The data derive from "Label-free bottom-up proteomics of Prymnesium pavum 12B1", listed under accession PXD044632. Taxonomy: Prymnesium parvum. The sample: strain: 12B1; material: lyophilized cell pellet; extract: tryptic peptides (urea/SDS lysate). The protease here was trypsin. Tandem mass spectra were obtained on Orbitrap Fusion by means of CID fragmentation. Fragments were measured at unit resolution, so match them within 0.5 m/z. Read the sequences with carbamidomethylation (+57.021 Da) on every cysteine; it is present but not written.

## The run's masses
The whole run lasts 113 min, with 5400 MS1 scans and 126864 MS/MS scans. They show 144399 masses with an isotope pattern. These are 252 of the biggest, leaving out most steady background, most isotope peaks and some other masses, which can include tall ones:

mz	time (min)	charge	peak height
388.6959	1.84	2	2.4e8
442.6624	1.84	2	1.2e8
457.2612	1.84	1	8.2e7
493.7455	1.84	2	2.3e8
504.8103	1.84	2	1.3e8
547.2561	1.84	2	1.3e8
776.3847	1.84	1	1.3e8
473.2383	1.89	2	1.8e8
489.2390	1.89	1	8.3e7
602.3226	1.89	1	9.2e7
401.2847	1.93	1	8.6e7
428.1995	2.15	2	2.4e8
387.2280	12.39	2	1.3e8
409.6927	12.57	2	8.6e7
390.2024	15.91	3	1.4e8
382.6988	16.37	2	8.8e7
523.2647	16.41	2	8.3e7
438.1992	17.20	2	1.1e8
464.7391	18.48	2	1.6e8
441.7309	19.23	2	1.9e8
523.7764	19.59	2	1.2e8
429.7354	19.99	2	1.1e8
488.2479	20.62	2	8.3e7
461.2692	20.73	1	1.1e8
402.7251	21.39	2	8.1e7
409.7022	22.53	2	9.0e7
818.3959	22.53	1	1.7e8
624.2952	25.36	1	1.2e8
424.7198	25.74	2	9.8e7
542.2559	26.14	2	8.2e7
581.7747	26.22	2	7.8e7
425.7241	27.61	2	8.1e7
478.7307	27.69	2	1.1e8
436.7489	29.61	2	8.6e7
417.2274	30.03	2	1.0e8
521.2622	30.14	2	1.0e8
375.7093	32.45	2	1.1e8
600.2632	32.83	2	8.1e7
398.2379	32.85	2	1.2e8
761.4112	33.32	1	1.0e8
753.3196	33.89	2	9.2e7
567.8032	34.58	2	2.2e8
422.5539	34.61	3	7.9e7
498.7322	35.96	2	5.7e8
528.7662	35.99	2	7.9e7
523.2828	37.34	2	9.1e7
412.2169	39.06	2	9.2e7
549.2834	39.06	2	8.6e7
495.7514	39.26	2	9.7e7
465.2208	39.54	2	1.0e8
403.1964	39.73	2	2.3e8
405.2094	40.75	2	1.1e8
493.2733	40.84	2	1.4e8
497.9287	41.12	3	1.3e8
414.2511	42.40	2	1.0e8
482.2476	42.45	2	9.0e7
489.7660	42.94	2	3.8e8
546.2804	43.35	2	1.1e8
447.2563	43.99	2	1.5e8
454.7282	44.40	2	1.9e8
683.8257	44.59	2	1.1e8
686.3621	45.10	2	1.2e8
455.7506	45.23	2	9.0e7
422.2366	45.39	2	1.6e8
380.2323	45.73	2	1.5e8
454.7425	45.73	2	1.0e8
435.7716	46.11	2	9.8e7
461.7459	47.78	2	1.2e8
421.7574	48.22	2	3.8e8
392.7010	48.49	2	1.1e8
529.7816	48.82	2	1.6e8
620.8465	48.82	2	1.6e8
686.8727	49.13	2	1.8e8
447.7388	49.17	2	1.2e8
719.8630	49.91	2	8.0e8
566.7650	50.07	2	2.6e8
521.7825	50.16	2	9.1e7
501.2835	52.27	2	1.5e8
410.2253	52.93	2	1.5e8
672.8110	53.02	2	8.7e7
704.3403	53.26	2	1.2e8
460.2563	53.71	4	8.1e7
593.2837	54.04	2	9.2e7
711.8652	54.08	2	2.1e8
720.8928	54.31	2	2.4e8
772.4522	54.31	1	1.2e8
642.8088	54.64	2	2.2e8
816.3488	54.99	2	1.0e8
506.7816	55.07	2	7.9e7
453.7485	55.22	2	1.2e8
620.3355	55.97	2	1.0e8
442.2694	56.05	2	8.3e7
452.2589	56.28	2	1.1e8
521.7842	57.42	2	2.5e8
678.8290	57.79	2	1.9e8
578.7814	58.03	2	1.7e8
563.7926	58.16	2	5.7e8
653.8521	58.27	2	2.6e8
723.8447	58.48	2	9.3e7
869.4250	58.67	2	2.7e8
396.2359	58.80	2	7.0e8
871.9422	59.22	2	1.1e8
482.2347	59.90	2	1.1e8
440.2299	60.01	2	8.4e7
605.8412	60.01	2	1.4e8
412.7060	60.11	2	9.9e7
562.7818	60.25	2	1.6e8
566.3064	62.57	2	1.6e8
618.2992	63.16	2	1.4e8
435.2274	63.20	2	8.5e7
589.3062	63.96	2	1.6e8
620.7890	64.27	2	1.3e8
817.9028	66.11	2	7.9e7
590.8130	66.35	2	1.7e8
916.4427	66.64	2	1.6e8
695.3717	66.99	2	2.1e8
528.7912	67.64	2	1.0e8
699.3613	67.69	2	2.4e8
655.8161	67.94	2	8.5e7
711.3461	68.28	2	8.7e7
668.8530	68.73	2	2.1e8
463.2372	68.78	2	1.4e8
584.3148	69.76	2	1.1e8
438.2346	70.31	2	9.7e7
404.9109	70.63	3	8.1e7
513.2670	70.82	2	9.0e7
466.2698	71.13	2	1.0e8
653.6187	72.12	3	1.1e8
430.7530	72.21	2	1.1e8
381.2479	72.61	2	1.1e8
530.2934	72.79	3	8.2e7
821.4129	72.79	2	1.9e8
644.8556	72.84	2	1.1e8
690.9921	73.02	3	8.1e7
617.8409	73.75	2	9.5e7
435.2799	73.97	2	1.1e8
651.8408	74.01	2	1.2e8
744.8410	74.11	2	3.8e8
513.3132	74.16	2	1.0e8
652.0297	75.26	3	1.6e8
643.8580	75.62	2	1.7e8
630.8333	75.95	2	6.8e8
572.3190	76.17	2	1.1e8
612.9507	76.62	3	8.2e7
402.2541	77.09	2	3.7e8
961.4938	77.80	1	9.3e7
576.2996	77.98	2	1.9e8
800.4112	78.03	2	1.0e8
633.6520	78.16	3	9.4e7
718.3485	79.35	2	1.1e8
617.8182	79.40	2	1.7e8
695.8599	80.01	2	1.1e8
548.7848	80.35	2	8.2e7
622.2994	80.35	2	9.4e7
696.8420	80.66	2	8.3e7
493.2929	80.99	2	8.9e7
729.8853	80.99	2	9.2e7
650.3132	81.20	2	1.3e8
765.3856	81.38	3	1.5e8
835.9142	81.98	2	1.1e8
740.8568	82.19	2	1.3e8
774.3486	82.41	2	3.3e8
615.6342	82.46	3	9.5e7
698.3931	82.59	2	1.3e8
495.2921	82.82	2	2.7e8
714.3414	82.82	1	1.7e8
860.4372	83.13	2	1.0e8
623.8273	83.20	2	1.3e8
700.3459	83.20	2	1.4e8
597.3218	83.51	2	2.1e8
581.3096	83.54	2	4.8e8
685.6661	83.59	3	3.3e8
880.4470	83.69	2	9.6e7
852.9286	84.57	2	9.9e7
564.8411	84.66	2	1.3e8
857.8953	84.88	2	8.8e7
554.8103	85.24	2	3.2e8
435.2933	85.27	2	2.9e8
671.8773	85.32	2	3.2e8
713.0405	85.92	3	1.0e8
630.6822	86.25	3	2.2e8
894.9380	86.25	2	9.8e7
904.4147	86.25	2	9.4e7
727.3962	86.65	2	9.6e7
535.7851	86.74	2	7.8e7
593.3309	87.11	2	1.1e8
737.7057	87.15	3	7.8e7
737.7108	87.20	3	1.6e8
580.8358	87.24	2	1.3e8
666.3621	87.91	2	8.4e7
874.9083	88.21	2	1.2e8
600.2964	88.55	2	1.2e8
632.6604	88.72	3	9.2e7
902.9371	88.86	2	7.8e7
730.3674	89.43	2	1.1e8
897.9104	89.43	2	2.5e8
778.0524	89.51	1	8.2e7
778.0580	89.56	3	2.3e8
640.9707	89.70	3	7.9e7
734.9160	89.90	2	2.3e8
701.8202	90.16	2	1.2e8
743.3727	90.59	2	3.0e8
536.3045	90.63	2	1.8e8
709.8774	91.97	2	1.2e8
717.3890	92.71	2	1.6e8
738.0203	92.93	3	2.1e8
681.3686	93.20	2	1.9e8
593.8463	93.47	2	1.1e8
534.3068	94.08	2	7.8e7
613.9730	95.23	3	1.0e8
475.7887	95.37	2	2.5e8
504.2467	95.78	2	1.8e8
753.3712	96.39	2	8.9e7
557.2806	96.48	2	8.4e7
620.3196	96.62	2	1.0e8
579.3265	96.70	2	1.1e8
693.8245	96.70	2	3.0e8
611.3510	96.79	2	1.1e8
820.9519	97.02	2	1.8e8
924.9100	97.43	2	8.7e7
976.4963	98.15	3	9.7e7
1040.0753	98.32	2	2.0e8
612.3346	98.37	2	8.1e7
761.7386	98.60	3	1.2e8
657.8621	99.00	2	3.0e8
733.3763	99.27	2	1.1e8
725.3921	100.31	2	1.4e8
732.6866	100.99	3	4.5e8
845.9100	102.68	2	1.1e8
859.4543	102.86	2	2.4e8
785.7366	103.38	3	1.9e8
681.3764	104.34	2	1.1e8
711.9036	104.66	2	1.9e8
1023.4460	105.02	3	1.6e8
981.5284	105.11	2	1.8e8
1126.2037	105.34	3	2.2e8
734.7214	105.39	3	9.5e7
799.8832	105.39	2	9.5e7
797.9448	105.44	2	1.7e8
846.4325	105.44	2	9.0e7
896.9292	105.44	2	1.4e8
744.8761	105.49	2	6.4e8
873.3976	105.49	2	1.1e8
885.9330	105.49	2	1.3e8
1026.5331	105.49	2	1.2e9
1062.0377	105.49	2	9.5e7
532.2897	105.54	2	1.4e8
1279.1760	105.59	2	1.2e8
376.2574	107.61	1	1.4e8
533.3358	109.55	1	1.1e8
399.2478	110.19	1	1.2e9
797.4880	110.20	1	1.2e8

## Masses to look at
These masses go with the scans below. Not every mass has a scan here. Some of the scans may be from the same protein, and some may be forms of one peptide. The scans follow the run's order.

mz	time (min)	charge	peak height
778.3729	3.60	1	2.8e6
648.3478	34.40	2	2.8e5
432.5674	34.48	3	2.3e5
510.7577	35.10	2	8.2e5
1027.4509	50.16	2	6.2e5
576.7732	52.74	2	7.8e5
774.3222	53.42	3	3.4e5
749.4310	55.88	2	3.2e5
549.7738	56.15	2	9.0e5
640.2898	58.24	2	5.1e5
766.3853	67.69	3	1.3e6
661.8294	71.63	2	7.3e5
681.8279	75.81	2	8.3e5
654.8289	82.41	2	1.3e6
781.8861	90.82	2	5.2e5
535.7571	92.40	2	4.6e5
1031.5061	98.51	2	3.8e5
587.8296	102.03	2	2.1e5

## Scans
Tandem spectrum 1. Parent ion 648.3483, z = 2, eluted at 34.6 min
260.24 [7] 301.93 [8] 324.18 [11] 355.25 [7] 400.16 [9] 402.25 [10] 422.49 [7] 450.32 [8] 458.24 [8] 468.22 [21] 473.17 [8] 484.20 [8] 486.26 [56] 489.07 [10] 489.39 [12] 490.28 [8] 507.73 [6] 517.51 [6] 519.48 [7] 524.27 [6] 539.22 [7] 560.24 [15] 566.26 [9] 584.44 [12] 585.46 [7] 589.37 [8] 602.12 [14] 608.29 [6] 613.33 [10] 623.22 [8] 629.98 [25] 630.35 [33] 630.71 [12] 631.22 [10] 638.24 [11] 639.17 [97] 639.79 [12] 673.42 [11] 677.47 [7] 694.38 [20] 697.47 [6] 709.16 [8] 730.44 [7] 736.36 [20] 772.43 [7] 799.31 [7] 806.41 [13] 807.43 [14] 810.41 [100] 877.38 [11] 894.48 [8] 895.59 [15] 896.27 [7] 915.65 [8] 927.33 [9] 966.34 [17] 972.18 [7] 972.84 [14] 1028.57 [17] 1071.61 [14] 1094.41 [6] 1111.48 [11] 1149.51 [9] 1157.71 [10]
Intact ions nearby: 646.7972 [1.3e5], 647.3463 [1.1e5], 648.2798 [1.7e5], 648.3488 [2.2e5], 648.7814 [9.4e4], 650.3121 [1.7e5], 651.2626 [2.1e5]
Assigned peaks: {"639.17": "parent-H2O 2+", "736.36": "b(7)", "560.24": "y(6)", "1071.61": "y(11)", "807.43": "b(8)", "489.39": "y(5)", "324.18": "b(3)", "673.42": "y(7)", "402.25": "y(4)", "1149.51": "b(12)", "894.48": "b(9)", "623.22": "b(6)", "772.43": "y(8)", "422.49": "y(9) 2+", "524.27": "b(5)"}
Assignment: SHVEAVLASPGTK, probability 99%
From: SecA DEAD-like N-terminal domain-containing protein (AB1Y20_003044, A0AB34J9Q0)

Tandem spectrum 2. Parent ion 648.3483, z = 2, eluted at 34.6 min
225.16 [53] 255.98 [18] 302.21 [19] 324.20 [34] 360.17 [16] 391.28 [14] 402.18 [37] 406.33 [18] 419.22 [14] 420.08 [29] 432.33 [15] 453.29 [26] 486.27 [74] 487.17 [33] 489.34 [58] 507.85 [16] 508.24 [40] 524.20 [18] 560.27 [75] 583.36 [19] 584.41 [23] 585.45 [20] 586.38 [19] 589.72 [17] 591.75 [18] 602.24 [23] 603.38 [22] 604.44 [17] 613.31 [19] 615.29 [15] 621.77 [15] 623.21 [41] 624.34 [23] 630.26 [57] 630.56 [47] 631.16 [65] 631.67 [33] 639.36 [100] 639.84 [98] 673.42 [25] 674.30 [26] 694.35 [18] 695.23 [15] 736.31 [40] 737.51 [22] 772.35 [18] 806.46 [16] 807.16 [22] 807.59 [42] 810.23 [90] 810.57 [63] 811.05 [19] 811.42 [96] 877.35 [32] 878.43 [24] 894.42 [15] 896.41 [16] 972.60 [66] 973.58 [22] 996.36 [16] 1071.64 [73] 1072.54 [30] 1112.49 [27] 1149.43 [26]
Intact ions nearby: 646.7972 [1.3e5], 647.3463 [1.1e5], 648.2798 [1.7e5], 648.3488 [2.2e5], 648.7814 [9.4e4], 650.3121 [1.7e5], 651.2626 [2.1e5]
The same precursor as scan 1 and at about the same time. Shared peaks include that scan's b(9), b(12), y(4), y(5), y(6), y(7), y(8) and y(11).
Assigned peaks: {"639.36": "parent-H2O 2+", "560.27": "y(6)", "1071.64": "y(11)", "972.60": "y(10)", "489.34": "y(5)", "225.16": "b(2)", "807.59": "b(8)", "623.21": "b(6)", "736.31": "b(7)", "402.18": "y(4)", "324.20": "b(3)", "1072.54": "y(11) M+1", "1149.43": "b(12)", "453.29": "b(4)", "673.42": "y(7)", "737.51": "b(7) M+1", "524.20": "b(5)", "772.35": "y(8)", "894.42": "b(9)"}
Assignment: SHVEAVLASPGTK, probability 99%
From: SecA DEAD-like N-terminal domain-containing protein (AB1Y20_003044, A0AB34J9Q0)

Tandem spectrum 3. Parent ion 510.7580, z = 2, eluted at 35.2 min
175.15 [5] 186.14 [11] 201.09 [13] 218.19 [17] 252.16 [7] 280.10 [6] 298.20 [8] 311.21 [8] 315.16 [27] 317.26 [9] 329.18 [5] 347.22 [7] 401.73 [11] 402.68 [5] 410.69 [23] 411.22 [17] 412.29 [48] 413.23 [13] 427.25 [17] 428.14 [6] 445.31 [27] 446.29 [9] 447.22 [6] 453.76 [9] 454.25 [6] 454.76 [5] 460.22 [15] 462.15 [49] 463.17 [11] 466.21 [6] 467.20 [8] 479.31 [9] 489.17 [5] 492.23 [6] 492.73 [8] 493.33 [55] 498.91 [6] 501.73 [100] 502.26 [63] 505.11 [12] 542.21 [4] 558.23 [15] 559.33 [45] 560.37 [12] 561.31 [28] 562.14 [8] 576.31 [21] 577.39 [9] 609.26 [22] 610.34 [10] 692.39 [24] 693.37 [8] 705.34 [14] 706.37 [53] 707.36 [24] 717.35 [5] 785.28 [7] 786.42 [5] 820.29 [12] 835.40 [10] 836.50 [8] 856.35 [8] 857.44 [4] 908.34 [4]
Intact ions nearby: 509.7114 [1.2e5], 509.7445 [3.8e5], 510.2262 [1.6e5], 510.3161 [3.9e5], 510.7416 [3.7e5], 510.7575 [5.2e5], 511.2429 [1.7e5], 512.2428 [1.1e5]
Assigned peaks: {"501.73": "parent-H2O 2+", "462.15": "y(4)", "559.33": "b(5)", "561.31": "y(5)", "692.39": "y(6)", "410.69": "y(7) 2+", "460.22": "b(4)", "201.09": "b(2)", "560.37": "b(5) M+1", "820.29": "y(7)", "463.17": "y(4) M+1", "311.21": "b(3)-H2O", "562.14": "y(5) M+1", "693.37": "y(6) M+1", "347.22": "y(3)", "454.25": "y(8) 2+", "175.15": "y(1)", "717.35": "a(7)", "542.21": "b(5)-NH3"}
Assignment: LSQMVDATR, probability 99%
From: Uncharacterized protein (AB1Y20_002433, A0AB34J928)

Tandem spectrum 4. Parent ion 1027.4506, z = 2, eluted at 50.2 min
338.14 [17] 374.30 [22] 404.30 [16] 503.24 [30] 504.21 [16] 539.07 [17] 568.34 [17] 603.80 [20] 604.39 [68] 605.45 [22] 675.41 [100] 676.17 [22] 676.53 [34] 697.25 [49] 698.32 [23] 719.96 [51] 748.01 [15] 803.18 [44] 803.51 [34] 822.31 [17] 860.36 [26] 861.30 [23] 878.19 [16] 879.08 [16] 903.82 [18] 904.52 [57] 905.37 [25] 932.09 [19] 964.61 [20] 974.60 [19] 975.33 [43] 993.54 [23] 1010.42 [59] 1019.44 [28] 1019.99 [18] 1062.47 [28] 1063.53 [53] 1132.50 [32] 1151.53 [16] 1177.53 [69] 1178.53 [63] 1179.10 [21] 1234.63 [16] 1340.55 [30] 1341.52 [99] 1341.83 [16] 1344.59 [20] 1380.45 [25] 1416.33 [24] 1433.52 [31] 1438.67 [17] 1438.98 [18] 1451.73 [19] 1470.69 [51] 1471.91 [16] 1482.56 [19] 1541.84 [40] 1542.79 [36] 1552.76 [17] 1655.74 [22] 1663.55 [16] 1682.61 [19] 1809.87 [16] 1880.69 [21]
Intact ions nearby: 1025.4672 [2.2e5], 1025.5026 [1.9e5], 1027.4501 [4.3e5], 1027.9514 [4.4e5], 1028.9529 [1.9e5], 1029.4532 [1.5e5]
Assigned peaks: {"675.41": "y(6)", "1177.53": "y(11)", "604.39": "y(5)", "1178.53": "y(11) M+1", "904.52": "y(8)", "697.25": "b(7)-NH3", "803.18": "y(7)", "975.33": "y(9)", "1132.50": "b(11)-H2O", "1433.52": "b(14)-NH3", "503.24": "y(4)", "1340.55": "y(12)", "1062.47": "y(10)", "860.36": "b(8)-NH3", "905.37": "y(8) M+1", "698.32": "b(7)-NH3 M+1", "374.30": "y(3)", "605.45": "y(5) M+1", "568.34": "b(6)-NH3", "1663.55": "b(16)-NH3"}
Assignment: AQEANAEYDSATQATEQAR, probability 98%
From: SecA DEAD-like N-terminal domain-containing protein (AB1Y20_003044, A0AB34J9Q0)

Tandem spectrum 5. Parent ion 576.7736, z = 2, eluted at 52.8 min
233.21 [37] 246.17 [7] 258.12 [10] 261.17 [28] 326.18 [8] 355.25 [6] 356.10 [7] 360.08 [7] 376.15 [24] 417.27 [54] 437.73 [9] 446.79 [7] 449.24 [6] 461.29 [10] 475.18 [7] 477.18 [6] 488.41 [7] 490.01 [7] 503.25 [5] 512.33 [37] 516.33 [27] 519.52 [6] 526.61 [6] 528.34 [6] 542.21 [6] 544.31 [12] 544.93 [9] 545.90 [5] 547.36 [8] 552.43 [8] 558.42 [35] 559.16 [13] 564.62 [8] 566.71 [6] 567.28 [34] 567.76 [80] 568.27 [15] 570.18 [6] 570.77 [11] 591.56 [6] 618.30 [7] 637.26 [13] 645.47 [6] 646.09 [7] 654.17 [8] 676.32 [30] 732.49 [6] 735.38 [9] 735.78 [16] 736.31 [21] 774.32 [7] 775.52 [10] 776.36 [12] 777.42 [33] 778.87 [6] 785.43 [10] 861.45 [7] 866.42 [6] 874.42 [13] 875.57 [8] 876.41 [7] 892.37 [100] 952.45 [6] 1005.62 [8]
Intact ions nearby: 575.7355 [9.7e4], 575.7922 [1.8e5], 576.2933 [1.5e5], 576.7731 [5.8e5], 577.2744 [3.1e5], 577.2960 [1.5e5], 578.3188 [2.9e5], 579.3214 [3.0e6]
Assigned peaks: {"892.37": "y(8)", "567.76": "parent-H2O 2+", "417.27": "y(4)", "233.21": "a(2)", "777.42": "y(7)", "676.32": "y(6)", "261.17": "b(2)", "516.33": "y(5)", "376.15": "b(3)", "736.31": "b(6)", "874.42": "y(8)-H2O", "637.26": "b(5)", "437.73": "y(8)-H2O 2+", "875.57": "y(8)-H2O M+1", "1005.62": "y(9)", "360.08": "y(3)", "446.79": "y(8) 2+", "246.17": "y(2)", "477.18": "b(4)", "449.24": "a(4)", "503.25": "y(9) 2+"}
Assignment: FLDTCVGNAR, probability 99%
From: SecA DEAD-like N-terminal domain-containing protein (AB1Y20_003044, A0AB34J9Q0)

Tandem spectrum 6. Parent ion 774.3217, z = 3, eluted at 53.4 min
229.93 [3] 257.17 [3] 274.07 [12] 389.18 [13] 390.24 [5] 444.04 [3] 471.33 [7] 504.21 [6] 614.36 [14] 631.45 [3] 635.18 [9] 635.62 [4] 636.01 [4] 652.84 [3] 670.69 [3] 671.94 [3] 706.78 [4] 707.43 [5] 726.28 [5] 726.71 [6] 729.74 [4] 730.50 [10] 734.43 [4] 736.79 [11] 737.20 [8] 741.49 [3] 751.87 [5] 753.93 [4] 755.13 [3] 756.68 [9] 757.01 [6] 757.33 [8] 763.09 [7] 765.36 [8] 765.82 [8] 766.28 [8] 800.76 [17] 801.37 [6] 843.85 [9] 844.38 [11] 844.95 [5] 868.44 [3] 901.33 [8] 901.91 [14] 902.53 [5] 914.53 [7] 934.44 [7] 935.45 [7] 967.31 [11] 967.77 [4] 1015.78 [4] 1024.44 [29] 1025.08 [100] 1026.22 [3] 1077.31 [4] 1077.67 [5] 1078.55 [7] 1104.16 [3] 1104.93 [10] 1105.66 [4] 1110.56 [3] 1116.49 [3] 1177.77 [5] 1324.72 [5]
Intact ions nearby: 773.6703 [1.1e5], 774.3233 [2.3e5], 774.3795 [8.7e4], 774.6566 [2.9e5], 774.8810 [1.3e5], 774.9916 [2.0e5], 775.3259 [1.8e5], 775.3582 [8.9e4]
Assigned peaks: {"1024.44": "y(19) 2+ or b(19) 2+", "800.76": "y(15) 2+", "389.18": "b(3)", "274.07": "y(2) or b(2)", "736.79": "y(20) 3+", "967.31": "y(18) 2+", "844.38": "y(16) 2+", "1104.93": "y(20) 2+", "730.50": "y(6)", "635.18": "b(5) or y(11) 2+", "756.68": "y(14) 2+", "901.33": "y(17) 2+", "504.21": "y(4)", "390.24": "b(3) M+1"}
Assignment: ICDMDSSTAADTADHPEETVR, probability 99%
From: SecA DEAD-like N-terminal domain-containing protein (AB1Y20_003044, A0AB34J9Q0)

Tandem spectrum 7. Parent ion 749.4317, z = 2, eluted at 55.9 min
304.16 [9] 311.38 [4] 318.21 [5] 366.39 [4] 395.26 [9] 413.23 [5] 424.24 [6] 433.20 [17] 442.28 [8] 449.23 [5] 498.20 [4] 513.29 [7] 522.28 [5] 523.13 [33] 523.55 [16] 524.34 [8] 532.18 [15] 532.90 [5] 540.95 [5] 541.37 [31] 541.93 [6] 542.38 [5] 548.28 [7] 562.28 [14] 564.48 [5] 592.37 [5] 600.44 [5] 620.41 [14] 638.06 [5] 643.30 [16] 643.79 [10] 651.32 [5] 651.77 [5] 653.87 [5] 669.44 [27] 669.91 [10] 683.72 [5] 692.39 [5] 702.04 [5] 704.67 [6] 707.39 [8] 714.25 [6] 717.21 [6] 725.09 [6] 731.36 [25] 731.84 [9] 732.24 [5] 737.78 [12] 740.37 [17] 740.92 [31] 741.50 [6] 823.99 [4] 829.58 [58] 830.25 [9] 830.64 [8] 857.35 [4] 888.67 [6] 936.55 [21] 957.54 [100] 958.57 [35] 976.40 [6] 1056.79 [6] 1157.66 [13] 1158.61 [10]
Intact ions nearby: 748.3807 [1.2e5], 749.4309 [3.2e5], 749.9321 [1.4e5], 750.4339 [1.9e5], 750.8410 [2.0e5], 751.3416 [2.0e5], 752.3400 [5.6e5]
Assigned peaks: {"957.54": "y(9)", "829.58": "y(8)", "958.57": "y(9) M+1", "541.37": "b(5)", "740.92": "parent-H2O 2+", "669.44": "b(6)", "936.55": "b(9)", "643.30": "y(12) 2+ or y(6)-H2O", "562.28": "y(5)", "1157.66": "y(11)", "1158.61": "y(11) M+1", "304.16": "y(3)-NH3", "442.28": "b(4)", "513.29": "a(5)", "424.24": "b(4)-H2O", "651.32": "b(6)-H2O", "449.23": "y(4)"}
Assignment: LVQTVQPAVIQSSK, probability 99%
From: Beach domain-containing protein (AB1Y20_016468, A0AB34IFA5)

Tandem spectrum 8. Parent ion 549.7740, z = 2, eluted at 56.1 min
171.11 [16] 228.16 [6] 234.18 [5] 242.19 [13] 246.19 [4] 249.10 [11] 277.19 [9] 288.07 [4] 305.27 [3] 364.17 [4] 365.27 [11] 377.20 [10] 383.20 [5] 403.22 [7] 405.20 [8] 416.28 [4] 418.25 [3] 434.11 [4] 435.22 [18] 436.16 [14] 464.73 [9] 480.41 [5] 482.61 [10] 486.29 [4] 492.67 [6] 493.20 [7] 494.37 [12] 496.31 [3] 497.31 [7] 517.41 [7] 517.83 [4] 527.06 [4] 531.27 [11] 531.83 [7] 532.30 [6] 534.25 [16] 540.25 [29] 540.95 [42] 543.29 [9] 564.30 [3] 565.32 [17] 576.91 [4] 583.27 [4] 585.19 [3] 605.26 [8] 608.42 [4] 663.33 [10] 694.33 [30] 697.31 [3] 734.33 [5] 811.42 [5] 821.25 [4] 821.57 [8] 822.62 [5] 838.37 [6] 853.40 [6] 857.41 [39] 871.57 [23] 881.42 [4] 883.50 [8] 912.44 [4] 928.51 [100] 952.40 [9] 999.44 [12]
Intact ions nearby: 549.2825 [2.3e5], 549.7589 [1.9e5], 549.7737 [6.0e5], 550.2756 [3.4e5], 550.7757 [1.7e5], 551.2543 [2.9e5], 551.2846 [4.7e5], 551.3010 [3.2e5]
Assigned peaks: {"928.51": "y(8)", "540.95": "parent-H2O 2+", "857.41": "y(7)", "694.33": "y(6)", "565.32": "y(5)", "171.11": "b(2)", "534.25": "b(5)", "242.19": "b(3)", "494.37": "y(4)", "999.44": "y(9)", "365.27": "y(3)", "377.20": "a(4)", "952.40": "b(9)", "464.73": "y(8) 2+", "405.20": "b(4)", "605.26": "b(6)", "853.40": "a(8)", "734.33": "b(7)", "881.42": "b(8)"}
Assignment: VAAYEAEFAK, probability 99%
From: SecA DEAD-like N-terminal domain-containing protein (AB1Y20_003044, A0AB34J9Q0)

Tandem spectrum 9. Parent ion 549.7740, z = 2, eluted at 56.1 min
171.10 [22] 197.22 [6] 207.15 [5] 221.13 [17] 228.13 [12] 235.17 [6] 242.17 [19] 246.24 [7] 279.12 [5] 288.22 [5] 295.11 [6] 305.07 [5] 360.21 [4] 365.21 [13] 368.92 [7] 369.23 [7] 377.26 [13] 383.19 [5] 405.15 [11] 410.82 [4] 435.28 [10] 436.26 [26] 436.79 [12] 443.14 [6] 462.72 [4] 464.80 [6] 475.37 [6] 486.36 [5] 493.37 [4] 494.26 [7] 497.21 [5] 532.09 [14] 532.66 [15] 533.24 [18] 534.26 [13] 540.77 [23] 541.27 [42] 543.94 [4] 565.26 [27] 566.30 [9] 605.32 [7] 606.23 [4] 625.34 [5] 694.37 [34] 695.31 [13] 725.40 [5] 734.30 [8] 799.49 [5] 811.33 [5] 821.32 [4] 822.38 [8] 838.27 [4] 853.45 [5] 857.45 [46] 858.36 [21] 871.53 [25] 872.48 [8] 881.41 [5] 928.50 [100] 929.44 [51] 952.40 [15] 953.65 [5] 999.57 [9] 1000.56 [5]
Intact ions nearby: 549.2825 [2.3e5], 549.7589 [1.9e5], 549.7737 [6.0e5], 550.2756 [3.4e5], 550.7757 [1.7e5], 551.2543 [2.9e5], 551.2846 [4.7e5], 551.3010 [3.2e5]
The same precursor as scan 8 and at about the same time. Shared peaks include that scan's y(3), y(4), y(5), y(6), y(7), y(8), y(8) 2+ and y(9).
Assigned peaks: {"928.50": "y(8)", "929.44": "y(8) M+1", "857.45": "y(7)", "694.37": "y(6)", "565.26": "y(5)", "540.77": "parent-H2O 2+", "171.10": "b(2)", "858.36": "y(7) M+1", "242.17": "b(3)", "952.40": "b(9)", "534.26": "b(5)", "695.31": "y(6) M+1", "365.21": "y(3)", "377.26": "a(4)", "405.15": "b(4)", "566.30": "y(5) M+1", "999.57": "y(9)", "734.30": "b(7)", "494.26": "y(4)", "605.32": "b(6)", "464.80": "y(8) 2+", "881.41": "b(8)", "853.45": "a(8)", "1000.56": "y(9) M+1"}
Assignment: VAAYEAEFAK, probability 99%
From: SecA DEAD-like N-terminal domain-containing protein (AB1Y20_003044, A0AB34J9Q0)

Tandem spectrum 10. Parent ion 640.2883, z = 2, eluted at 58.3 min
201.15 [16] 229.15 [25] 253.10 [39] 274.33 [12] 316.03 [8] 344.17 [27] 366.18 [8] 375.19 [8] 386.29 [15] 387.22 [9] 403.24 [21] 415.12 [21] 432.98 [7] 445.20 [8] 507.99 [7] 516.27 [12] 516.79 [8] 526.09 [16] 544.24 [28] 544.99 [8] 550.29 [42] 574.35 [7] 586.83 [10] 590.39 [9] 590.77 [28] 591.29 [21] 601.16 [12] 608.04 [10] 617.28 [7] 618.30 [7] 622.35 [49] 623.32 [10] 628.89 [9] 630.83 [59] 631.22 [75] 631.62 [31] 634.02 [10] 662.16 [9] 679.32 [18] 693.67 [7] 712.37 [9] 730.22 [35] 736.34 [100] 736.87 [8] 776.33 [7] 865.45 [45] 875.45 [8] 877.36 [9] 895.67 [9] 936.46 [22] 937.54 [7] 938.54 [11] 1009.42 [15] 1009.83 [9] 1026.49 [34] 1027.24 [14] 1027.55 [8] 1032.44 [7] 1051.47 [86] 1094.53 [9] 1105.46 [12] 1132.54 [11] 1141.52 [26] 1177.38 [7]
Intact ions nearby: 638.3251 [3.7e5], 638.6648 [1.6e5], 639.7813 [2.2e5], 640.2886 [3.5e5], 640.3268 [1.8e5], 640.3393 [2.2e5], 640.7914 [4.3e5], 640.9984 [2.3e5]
Assigned peaks: {"736.34": "y(6)", "1051.47": "y(9)", "631.22": "parent-H2O 2+", "865.45": "y(7)", "550.29": "y(4)", "730.22": "b(7)", "544.24": "b(5)", "590.77": "y(10) 2+", "344.17": "b(3)", "229.15": "b(2)", "936.46": "y(8)", "415.12": "b(4)", "403.24": "y(3)", "679.32": "y(5)", "201.15": "a(2)", "386.29": "y(3)-NH3", "516.27": "a(5)", "601.16": "b(6)", "1105.46": "b(10)", "274.33": "y(2)", "877.36": "b(8)", "712.37": "b(7)-H2O", "937.54": "y(8) M+1"}
Assignment: VEDAEGEFEVR, probability 99%
From: SecA DEAD-like N-terminal domain-containing protein (AB1Y20_003044, A0AB34J9Q0)

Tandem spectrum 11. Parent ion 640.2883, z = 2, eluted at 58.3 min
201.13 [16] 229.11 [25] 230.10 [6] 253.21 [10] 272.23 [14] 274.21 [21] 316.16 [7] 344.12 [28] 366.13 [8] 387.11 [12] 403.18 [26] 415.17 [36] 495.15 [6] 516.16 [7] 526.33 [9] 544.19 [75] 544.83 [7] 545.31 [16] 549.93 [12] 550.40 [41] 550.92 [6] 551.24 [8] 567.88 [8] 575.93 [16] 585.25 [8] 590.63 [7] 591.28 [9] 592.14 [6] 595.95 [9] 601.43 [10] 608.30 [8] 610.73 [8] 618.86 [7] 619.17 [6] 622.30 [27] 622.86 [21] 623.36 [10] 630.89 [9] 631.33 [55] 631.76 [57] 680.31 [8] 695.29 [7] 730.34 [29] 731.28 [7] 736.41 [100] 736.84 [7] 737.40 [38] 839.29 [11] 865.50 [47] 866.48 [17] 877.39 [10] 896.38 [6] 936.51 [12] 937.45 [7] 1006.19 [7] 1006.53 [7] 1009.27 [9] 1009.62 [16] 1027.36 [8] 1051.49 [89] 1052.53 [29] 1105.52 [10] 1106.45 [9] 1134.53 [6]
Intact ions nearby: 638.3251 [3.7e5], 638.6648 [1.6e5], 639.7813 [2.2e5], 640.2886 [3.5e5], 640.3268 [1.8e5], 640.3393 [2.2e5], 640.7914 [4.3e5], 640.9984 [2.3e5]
The same precursor as scan 10 and at about the same time. The peaks in common include that scan's b(10), y(2), y(3), y(4), y(6), y(7), y(8) and y(9).
Assigned peaks: {"736.41": "y(6)", "1051.49": "y(9)", "544.19": "b(5)", "631.33": "parent-H2O 2+", "865.50": "y(7)", "550.40": "y(4)", "415.17": "b(4)", "730.34": "b(7)", "1052.53": "y(9) M+1", "344.12": "b(3)", "403.18": "y(3)", "229.11": "b(2)", "274.21": "y(2)", "866.48": "y(7) M+1", "201.13": "a(2)", "936.51": "y(8)", "877.39": "b(8)", "1105.52": "b(10)", "526.33": "y(9) 2+ or b(5)-H2O", "1106.45": "b(10) M+1", "731.28": "b(7) M+1", "1006.53": "b(9)", "937.45": "y(8) M+1", "316.16": "a(3)", "516.16": "a(5)"}
Assignment: VEDAEGEFEVR, probability 99%
From: SecA DEAD-like N-terminal domain-containing protein (AB1Y20_003044, A0AB34J9Q0)

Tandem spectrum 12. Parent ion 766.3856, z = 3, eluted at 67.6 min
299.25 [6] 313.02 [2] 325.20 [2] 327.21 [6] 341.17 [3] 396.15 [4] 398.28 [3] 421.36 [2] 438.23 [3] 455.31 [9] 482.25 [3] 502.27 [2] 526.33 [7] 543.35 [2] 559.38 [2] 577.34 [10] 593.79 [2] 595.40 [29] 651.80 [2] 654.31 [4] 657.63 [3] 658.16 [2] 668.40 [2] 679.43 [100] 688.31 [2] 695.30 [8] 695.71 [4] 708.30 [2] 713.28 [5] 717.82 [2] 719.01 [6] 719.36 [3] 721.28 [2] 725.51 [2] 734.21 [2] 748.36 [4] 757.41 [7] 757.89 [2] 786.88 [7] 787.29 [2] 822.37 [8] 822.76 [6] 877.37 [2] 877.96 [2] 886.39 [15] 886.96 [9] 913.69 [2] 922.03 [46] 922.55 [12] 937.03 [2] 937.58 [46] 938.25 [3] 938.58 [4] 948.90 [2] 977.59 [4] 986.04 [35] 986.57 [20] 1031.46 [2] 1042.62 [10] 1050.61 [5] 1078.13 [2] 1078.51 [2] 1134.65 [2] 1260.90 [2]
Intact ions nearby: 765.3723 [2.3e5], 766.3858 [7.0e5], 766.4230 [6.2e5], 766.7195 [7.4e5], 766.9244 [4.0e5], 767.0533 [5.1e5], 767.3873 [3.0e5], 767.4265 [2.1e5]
Assigned peaks: {"922.03": "y(18) 2+", "986.04": "y(19) 2+", "886.39": "y(17) 2+", "1042.62": "y(20) 2+", "455.31": "b(5)", "786.88": "y(15) 2+", "327.21": "b(4)", "299.25": "a(4)", "748.36": "b(16) 2+", "438.23": "b(5)-NH3", "1078.13": "y(21) 2+", "725.51": "b(8)", "593.79": "y(11) 2+"}
Assignment: AAALQAQADAEAANQAMKPAVEK, probability 90%
From: SecA DEAD-like N-terminal domain-containing protein (AB1Y20_003044, A0AB34J9Q0)

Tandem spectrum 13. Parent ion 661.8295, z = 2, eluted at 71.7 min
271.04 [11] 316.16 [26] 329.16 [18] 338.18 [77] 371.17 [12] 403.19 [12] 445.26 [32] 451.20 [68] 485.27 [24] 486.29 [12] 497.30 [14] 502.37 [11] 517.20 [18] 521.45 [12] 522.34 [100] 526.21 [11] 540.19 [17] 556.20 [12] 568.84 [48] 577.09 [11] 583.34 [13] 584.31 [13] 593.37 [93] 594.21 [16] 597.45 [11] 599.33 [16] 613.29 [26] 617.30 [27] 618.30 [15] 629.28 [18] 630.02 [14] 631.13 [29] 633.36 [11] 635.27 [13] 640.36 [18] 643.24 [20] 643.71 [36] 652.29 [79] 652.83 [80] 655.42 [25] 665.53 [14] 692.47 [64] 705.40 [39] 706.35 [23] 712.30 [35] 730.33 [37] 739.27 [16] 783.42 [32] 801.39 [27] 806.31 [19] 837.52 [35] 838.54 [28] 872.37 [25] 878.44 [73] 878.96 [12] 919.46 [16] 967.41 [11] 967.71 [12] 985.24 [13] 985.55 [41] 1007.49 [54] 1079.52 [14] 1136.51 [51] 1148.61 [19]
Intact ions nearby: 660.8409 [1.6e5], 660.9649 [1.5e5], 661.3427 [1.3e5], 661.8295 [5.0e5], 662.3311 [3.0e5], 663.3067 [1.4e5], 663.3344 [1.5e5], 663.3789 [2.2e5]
Assigned peaks: {"522.34": "y(4)", "593.37": "y(5)", "652.83": "parent-H2O 2+", "338.18": "y(2)", "878.44": "y(8)", "451.20": "y(3)", "692.47": "y(6)", "1007.49": "y(9)", "1136.51": "y(10)", "568.84": "y(10) 2+", "985.55": "b(10)", "730.33": "b(7)", "712.30": "b(7)-H2O", "445.26": "b(4)", "631.13": "b(6)", "801.39": "b(8)", "613.29": "b(6)-H2O", "316.16": "b(3)", "872.37": "b(9)", "1148.61": "b(11)", "594.21": "y(5) M+1", "967.41": "b(10)-H2O"}
Assignment: SVEEGEVAALYR, probability 99%
From: SecA DEAD-like N-terminal domain-containing protein (AB1Y20_003044, A0AB34J9Q0)

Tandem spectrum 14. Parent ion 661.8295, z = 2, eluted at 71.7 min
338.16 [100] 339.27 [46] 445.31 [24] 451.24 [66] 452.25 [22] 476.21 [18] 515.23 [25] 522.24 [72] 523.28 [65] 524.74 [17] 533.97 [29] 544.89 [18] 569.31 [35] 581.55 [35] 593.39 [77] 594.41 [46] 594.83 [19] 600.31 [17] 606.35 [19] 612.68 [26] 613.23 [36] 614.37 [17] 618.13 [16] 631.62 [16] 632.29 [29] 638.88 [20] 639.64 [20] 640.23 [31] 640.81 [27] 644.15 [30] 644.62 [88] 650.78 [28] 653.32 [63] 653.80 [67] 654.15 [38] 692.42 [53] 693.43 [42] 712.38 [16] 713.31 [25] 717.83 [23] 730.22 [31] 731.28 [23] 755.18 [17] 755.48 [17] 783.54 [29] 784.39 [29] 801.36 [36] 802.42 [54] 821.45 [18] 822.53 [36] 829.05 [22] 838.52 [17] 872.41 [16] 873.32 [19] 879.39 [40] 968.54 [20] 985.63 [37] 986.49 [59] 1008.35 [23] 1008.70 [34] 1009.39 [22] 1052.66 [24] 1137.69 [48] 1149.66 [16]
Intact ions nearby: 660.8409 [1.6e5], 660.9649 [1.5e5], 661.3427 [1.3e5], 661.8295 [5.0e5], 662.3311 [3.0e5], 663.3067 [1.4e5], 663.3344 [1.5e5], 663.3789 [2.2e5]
Same precursor as scan 13 and at about the same time. Shared peaks include that scan's b(7), b(8), b(9), y(2), y(3), y(4), y(5) and y(6).
Assigned peaks: {"338.16": "y(2)", "593.39": "y(5)", "522.24": "y(4)", "451.24": "y(3)", "692.42": "y(6)", "613.23": "b(6)-H2O", "801.36": "b(8)", "730.22": "b(7)", "445.31": "b(4)", "452.25": "y(3) M+1", "821.45": "y(7)", "614.37": "b(6)-H2O M+1", "712.38": "b(7)-H2O", "872.41": "b(9)"}
Assignment: SVEEGEVAALYR, probability 99%
From: SecA DEAD-like N-terminal domain-containing protein (AB1Y20_003044, A0AB34J9Q0)

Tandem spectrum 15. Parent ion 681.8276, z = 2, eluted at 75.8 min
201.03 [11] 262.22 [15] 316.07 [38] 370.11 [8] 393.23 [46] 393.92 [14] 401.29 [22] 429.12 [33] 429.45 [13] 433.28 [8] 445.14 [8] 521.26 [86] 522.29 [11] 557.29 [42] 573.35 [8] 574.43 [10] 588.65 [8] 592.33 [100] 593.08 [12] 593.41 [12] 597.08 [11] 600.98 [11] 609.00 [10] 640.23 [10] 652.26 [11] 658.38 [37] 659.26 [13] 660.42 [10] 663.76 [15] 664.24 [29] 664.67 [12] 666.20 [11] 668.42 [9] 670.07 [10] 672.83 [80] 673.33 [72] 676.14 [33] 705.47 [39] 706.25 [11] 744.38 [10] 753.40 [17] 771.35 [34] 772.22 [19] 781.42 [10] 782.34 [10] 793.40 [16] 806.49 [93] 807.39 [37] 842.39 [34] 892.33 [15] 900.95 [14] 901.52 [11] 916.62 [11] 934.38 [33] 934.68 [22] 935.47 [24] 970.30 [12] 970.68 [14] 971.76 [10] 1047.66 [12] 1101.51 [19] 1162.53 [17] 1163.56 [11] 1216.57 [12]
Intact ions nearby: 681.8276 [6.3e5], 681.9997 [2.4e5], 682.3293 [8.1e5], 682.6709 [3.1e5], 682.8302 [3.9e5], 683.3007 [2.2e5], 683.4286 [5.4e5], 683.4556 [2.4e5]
Assigned peaks: {"592.33": "y(5)", "806.49": "y(7)", "521.26": "y(4)", "672.83": "parent-H2O 2+", "393.23": "y(3)", "557.29": "b(5)", "705.47": "y(6)", "316.07": "b(3)", "658.38": "b(6)", "807.39": "y(7) M+1", "842.39": "b(8)", "771.35": "b(7)", "934.38": "y(8)", "429.12": "b(4)", "401.29": "a(4)", "772.22": "b(7) M+1", "1101.51": "b(10)", "753.40": "b(7)-H2O", "1162.53": "y(10)", "262.22": "y(2)", "970.68": "b(9)", "659.26": "b(6) M+1", "1216.57": "b(11)", "1047.66": "y(9)", "1163.56": "y(10) M+1", "522.29": "y(4) M+1", "201.03": "b(2)", "971.76": "b(9) M+1", "640.23": "b(6)-H2O"}
Assignment: AEDLQTLAQMDK, probability 99%
From: SecA DEAD-like N-terminal domain-containing protein (AB1Y20_003044, A0AB34J9Q0)

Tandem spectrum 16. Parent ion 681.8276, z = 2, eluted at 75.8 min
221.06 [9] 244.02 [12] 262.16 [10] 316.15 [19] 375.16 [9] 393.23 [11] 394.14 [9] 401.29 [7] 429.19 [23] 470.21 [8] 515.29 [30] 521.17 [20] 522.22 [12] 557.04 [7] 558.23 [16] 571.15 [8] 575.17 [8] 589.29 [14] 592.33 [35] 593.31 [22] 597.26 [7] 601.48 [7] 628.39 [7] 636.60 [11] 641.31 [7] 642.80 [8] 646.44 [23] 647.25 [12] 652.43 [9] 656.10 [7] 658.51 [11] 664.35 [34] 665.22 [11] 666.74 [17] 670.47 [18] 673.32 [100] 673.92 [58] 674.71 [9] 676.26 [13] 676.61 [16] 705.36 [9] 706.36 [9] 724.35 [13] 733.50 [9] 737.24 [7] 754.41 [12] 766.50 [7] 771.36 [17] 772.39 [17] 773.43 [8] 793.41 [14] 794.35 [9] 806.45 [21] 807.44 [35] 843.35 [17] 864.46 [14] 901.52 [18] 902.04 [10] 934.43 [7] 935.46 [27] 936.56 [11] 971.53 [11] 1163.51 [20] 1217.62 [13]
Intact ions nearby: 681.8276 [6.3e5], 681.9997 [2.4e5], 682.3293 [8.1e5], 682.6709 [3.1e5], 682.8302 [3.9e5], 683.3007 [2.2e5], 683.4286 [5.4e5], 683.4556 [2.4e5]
Same precursor as scan 15 and at about the same time. Recurring here: that scan's b(7), y(2), y(3), y(4), y(5), y(6), y(7) and y(8).
Assigned peaks: {"673.32": "parent-H2O 2+", "592.33": "y(5)", "429.19": "b(4)", "646.44": "y(11) 2+", "806.45": "y(7)", "521.17": "y(4)", "316.15": "b(3)", "771.36": "b(7)", "754.41": "b(7)-NH3", "393.23": "y(3)", "262.16": "y(2)", "705.36": "y(6)", "375.16": "y(3)-H2O", "575.17": "y(5)-NH3", "401.29": "a(4)", "934.43": "y(8)", "641.31": "b(6)-NH3"}
Assignment: AEDLQTLAQMDK, probability 99%
From: SecA DEAD-like N-terminal domain-containing protein (AB1Y20_003044, A0AB34J9Q0)

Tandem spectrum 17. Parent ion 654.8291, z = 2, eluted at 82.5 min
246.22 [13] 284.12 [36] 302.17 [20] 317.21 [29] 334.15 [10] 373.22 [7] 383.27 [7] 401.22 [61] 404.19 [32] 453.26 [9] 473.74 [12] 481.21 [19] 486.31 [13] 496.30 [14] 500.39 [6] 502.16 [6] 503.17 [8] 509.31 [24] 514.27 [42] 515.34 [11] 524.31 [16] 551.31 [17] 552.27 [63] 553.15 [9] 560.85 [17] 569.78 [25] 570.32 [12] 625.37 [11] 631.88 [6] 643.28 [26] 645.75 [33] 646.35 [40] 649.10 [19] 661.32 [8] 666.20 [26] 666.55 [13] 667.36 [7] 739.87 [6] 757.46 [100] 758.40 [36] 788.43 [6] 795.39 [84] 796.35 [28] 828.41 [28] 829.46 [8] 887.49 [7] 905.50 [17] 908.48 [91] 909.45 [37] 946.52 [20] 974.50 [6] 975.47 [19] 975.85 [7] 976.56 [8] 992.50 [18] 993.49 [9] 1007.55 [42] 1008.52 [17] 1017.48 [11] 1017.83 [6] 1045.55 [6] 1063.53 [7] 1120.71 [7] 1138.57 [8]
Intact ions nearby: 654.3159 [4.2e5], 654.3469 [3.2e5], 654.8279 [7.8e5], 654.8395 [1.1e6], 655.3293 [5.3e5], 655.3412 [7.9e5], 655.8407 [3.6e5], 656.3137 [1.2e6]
Assigned peaks: {"757.46": "y(7)", "552.27": "b(5)", "758.40": "y(7) M+1", "645.75": "parent-H2O 2+", "828.41": "y(8)", "643.28": "y(6)-NH3", "569.78": "y(10) 2+", "481.21": "b(4)", "975.47": "y(9)", "524.31": "a(5)", "246.22": "y(2)", "334.15": "b(3)", "453.26": "a(4)", "553.15": "b(5) M+1", "1138.57": "y(10)", "829.46": "y(8) M+1", "1063.53": "b(10)", "1045.55": "b(10)-H2O"}
Assignment: AVYFAPLDGEAR, probability 99%
From: SecA DEAD-like N-terminal domain-containing protein (AB1Y20_003044, A0AB34J9Q0)

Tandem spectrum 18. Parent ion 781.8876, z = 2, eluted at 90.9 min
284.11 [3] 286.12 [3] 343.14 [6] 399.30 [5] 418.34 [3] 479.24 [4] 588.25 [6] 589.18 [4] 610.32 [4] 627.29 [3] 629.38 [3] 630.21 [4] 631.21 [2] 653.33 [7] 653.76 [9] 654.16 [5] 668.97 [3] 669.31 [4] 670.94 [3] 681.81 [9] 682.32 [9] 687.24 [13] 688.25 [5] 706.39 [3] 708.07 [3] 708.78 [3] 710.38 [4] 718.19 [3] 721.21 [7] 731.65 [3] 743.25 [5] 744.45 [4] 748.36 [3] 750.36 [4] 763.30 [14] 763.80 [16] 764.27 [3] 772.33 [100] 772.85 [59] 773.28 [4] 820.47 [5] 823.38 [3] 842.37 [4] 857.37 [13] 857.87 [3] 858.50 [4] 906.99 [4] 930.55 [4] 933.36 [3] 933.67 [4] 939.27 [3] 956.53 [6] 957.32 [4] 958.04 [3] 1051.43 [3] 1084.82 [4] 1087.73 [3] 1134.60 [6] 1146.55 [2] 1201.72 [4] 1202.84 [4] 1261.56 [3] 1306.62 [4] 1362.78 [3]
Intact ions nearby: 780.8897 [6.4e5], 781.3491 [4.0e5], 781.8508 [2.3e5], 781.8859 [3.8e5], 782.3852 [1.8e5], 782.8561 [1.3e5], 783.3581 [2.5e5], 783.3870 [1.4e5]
Assigned peaks: {"772.85": "parent-H2O 2+", "1134.60": "y(10)", "820.47": "y(7)", "743.25": "b(7)", "479.24": "y(4)", "842.37": "b(8)", "630.21": "b(6)"}
Assignment: ADELNSLVELCATK, probability 90%
From: SecA DEAD-like N-terminal domain-containing protein (AB1Y20_003044, A0AB34J9Q0)

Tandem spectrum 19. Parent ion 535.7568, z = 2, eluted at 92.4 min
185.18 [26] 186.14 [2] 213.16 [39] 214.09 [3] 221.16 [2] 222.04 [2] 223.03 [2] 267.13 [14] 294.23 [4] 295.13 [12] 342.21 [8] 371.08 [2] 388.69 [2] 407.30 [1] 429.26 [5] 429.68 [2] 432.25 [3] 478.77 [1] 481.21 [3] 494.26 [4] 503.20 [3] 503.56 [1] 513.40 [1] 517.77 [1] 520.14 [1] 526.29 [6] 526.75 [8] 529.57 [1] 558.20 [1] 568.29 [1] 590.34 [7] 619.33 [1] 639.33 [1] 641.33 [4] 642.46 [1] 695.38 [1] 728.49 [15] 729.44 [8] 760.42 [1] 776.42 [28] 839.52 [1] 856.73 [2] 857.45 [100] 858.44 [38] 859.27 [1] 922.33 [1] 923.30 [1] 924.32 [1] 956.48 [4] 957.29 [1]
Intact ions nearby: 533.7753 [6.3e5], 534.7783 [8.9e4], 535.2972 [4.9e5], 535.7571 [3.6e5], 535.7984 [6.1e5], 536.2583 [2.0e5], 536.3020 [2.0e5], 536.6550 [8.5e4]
Assigned peaks: {"776.42": "y(7)", "267.13": "a(2)", "295.13": "b(2)", "526.75": "parent-H2O 2+", "590.34": "y(6)", "432.25": "y(4)", "503.20": "y(5)", "481.21": "b(3)", "639.33": "b(5)", "568.29": "b(4)"}
Assignment: FFWSAPGMK, probability 99%
From: SecA DEAD-like N-terminal domain-containing protein (AB1Y20_003044, A0AB34J9Q0)

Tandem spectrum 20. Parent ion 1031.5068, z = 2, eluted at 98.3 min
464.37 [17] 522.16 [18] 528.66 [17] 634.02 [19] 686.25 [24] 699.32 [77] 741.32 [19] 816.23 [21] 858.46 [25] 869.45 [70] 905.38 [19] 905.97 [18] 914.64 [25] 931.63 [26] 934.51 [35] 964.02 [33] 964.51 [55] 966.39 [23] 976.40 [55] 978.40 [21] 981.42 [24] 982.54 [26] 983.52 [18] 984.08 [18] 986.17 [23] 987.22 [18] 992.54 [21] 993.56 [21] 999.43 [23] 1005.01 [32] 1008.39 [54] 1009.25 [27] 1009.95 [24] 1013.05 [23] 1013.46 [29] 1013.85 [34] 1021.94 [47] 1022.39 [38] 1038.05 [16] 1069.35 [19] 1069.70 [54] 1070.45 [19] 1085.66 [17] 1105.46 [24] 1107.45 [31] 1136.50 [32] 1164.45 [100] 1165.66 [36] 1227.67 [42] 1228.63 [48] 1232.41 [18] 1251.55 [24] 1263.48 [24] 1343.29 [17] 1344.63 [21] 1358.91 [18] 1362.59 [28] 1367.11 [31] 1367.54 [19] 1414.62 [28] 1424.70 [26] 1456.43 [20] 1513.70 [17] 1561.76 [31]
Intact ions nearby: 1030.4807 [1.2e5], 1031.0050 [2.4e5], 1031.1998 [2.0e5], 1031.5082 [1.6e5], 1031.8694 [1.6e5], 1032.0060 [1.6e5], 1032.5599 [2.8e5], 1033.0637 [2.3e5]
Assigned peaks: {"699.32": "y(6)", "869.45": "y(8)", "1069.70": "y(10)", "1021.94": "parent-H2O 2+", "1227.67": "y(12)", "1362.59": "b(14)", "982.54": "y(9)", "686.25": "b(7)-NH3", "1344.63": "b(14)-H2O", "816.23": "b(8)-H2O", "1232.41": "b(13)-NH3", "983.52": "y(9) M+1"}
Assignment: QTFDGGPMGTSLGLGLEQPR as its M+1 isotope, probability 80%
From: SecA DEAD-like N-terminal domain-containing protein (AB1Y20_003044, A0AB34J9Q0), if the peptide is right

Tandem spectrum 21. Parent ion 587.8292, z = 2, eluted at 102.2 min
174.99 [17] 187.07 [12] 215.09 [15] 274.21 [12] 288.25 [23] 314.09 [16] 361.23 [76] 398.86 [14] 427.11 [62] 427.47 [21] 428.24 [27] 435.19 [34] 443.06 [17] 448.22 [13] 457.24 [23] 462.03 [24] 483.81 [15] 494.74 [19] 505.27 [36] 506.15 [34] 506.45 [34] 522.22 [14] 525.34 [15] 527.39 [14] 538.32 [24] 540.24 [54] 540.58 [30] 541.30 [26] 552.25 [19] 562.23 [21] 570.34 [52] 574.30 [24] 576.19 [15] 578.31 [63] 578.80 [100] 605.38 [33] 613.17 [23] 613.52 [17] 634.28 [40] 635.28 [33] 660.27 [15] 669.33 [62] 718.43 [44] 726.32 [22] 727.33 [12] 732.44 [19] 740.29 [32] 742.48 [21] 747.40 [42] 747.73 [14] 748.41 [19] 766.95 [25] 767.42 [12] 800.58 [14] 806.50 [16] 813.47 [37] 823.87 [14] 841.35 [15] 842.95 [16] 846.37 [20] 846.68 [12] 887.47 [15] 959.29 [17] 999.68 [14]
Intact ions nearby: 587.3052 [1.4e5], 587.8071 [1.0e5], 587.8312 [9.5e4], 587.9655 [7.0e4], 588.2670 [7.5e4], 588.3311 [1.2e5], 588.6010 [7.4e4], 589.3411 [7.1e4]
Assigned peaks: {"578.80": "parent-H2O 2+", "669.33": "b(7)", "570.34": "b(6)", "718.43": "y(6)", "435.19": "y(3)", "605.38": "y(5)", "740.29": "b(8)", "288.25": "y(2)", "457.24": "b(5)", "494.74": "y(9) 2+", "552.25": "b(6)-H2O or y(10) 2+", "174.99": "y(1)", "887.47": "b(9)", "187.07": "b(2)"}
Assignment: ADAQALVAFLR, probability 99%
From: Beach domain-containing protein (AB1Y20_016468, A0AB34IFA5)

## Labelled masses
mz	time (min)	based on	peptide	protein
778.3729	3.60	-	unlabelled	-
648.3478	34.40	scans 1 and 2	SHVEAVLASPGTK	SecA DEAD-like N-terminal domain-containing protein (A0AB34J9Q0)
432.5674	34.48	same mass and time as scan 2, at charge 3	SHVEAVLASPGTK	SecA DEAD-like N-terminal domain-containing protein (A0AB34J9Q0)
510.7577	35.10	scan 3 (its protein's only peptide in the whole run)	LSQMVDATR	Uncharacterized protein (A0AB34J928) (rests on one peptide)
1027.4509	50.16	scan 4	AQEANAEYDSATQATEQAR	SecA DEAD-like N-terminal domain-containing protein (A0AB34J9Q0)
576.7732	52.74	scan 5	FLDTCVGNAR	SecA DEAD-like N-terminal domain-containing protein (A0AB34J9Q0)
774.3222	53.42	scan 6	ICDMDSSTAADTADHPEETVR	SecA DEAD-like N-terminal domain-containing protein (A0AB34J9Q0)
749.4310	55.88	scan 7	LVQTVQPAVIQSSK	Beach domain-containing protein (A0AB34IFA5)
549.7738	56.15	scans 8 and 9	VAAYEAEFAK	SecA DEAD-like N-terminal domain-containing protein (A0AB34J9Q0)
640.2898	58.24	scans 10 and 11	VEDAEGEFEVR	SecA DEAD-like N-terminal domain-containing protein (A0AB34J9Q0)
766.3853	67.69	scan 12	AAALQAQADAEAANQAMKPAVEK	SecA DEAD-like N-terminal domain-containing protein (A0AB34J9Q0)
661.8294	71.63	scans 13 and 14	SVEEGEVAALYR	SecA DEAD-like N-terminal domain-containing protein (A0AB34J9Q0)
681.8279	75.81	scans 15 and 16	AEDLQTLAQMDK	SecA DEAD-like N-terminal domain-containing protein (A0AB34J9Q0)
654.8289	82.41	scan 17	AVYFAPLDGEAR	SecA DEAD-like N-terminal domain-containing protein (A0AB34J9Q0)
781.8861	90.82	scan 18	ADELNSLVELCATK	SecA DEAD-like N-terminal domain-containing protein (A0AB34J9Q0)
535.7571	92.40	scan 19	FFWSAPGMK	SecA DEAD-like N-terminal domain-containing protein (A0AB34J9Q0)
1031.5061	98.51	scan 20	QTFDGGPMGTSLGLGLEQPR as its M+1 isotope (uncertain)	SecA DEAD-like N-terminal domain-containing protein (A0AB34J9Q0), if the peptide is right
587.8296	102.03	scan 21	ADAQALVAFLR	Beach domain-containing protein (A0AB34IFA5)

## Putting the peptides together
- Scans 1, 2, 4, 5, 6, 8, 9, 10, 11, 12, 13, 14, 15, 16, 17, 18 and 19: 12 peptides of SecA DEAD-like N-terminal domain-containing protein (AB1Y20_003044, A0AB34J9Q0). These scans cover residues 208-219, 761-772, 805-814, 818-828, 835-848, 861-883, 888-906, 1349-1361, 1424-1444, 1466-1477, 1618-1626 and 2419-2428 of its 2700 residues. Scan 20 may belong here too.
- Scans 7 and 21: 2 peptides of Beach domain-containing protein (AB1Y20_016468, A0AB34IFA5). These scans cover residues 1868-1878 and 2436-2449 of its 3599 residues.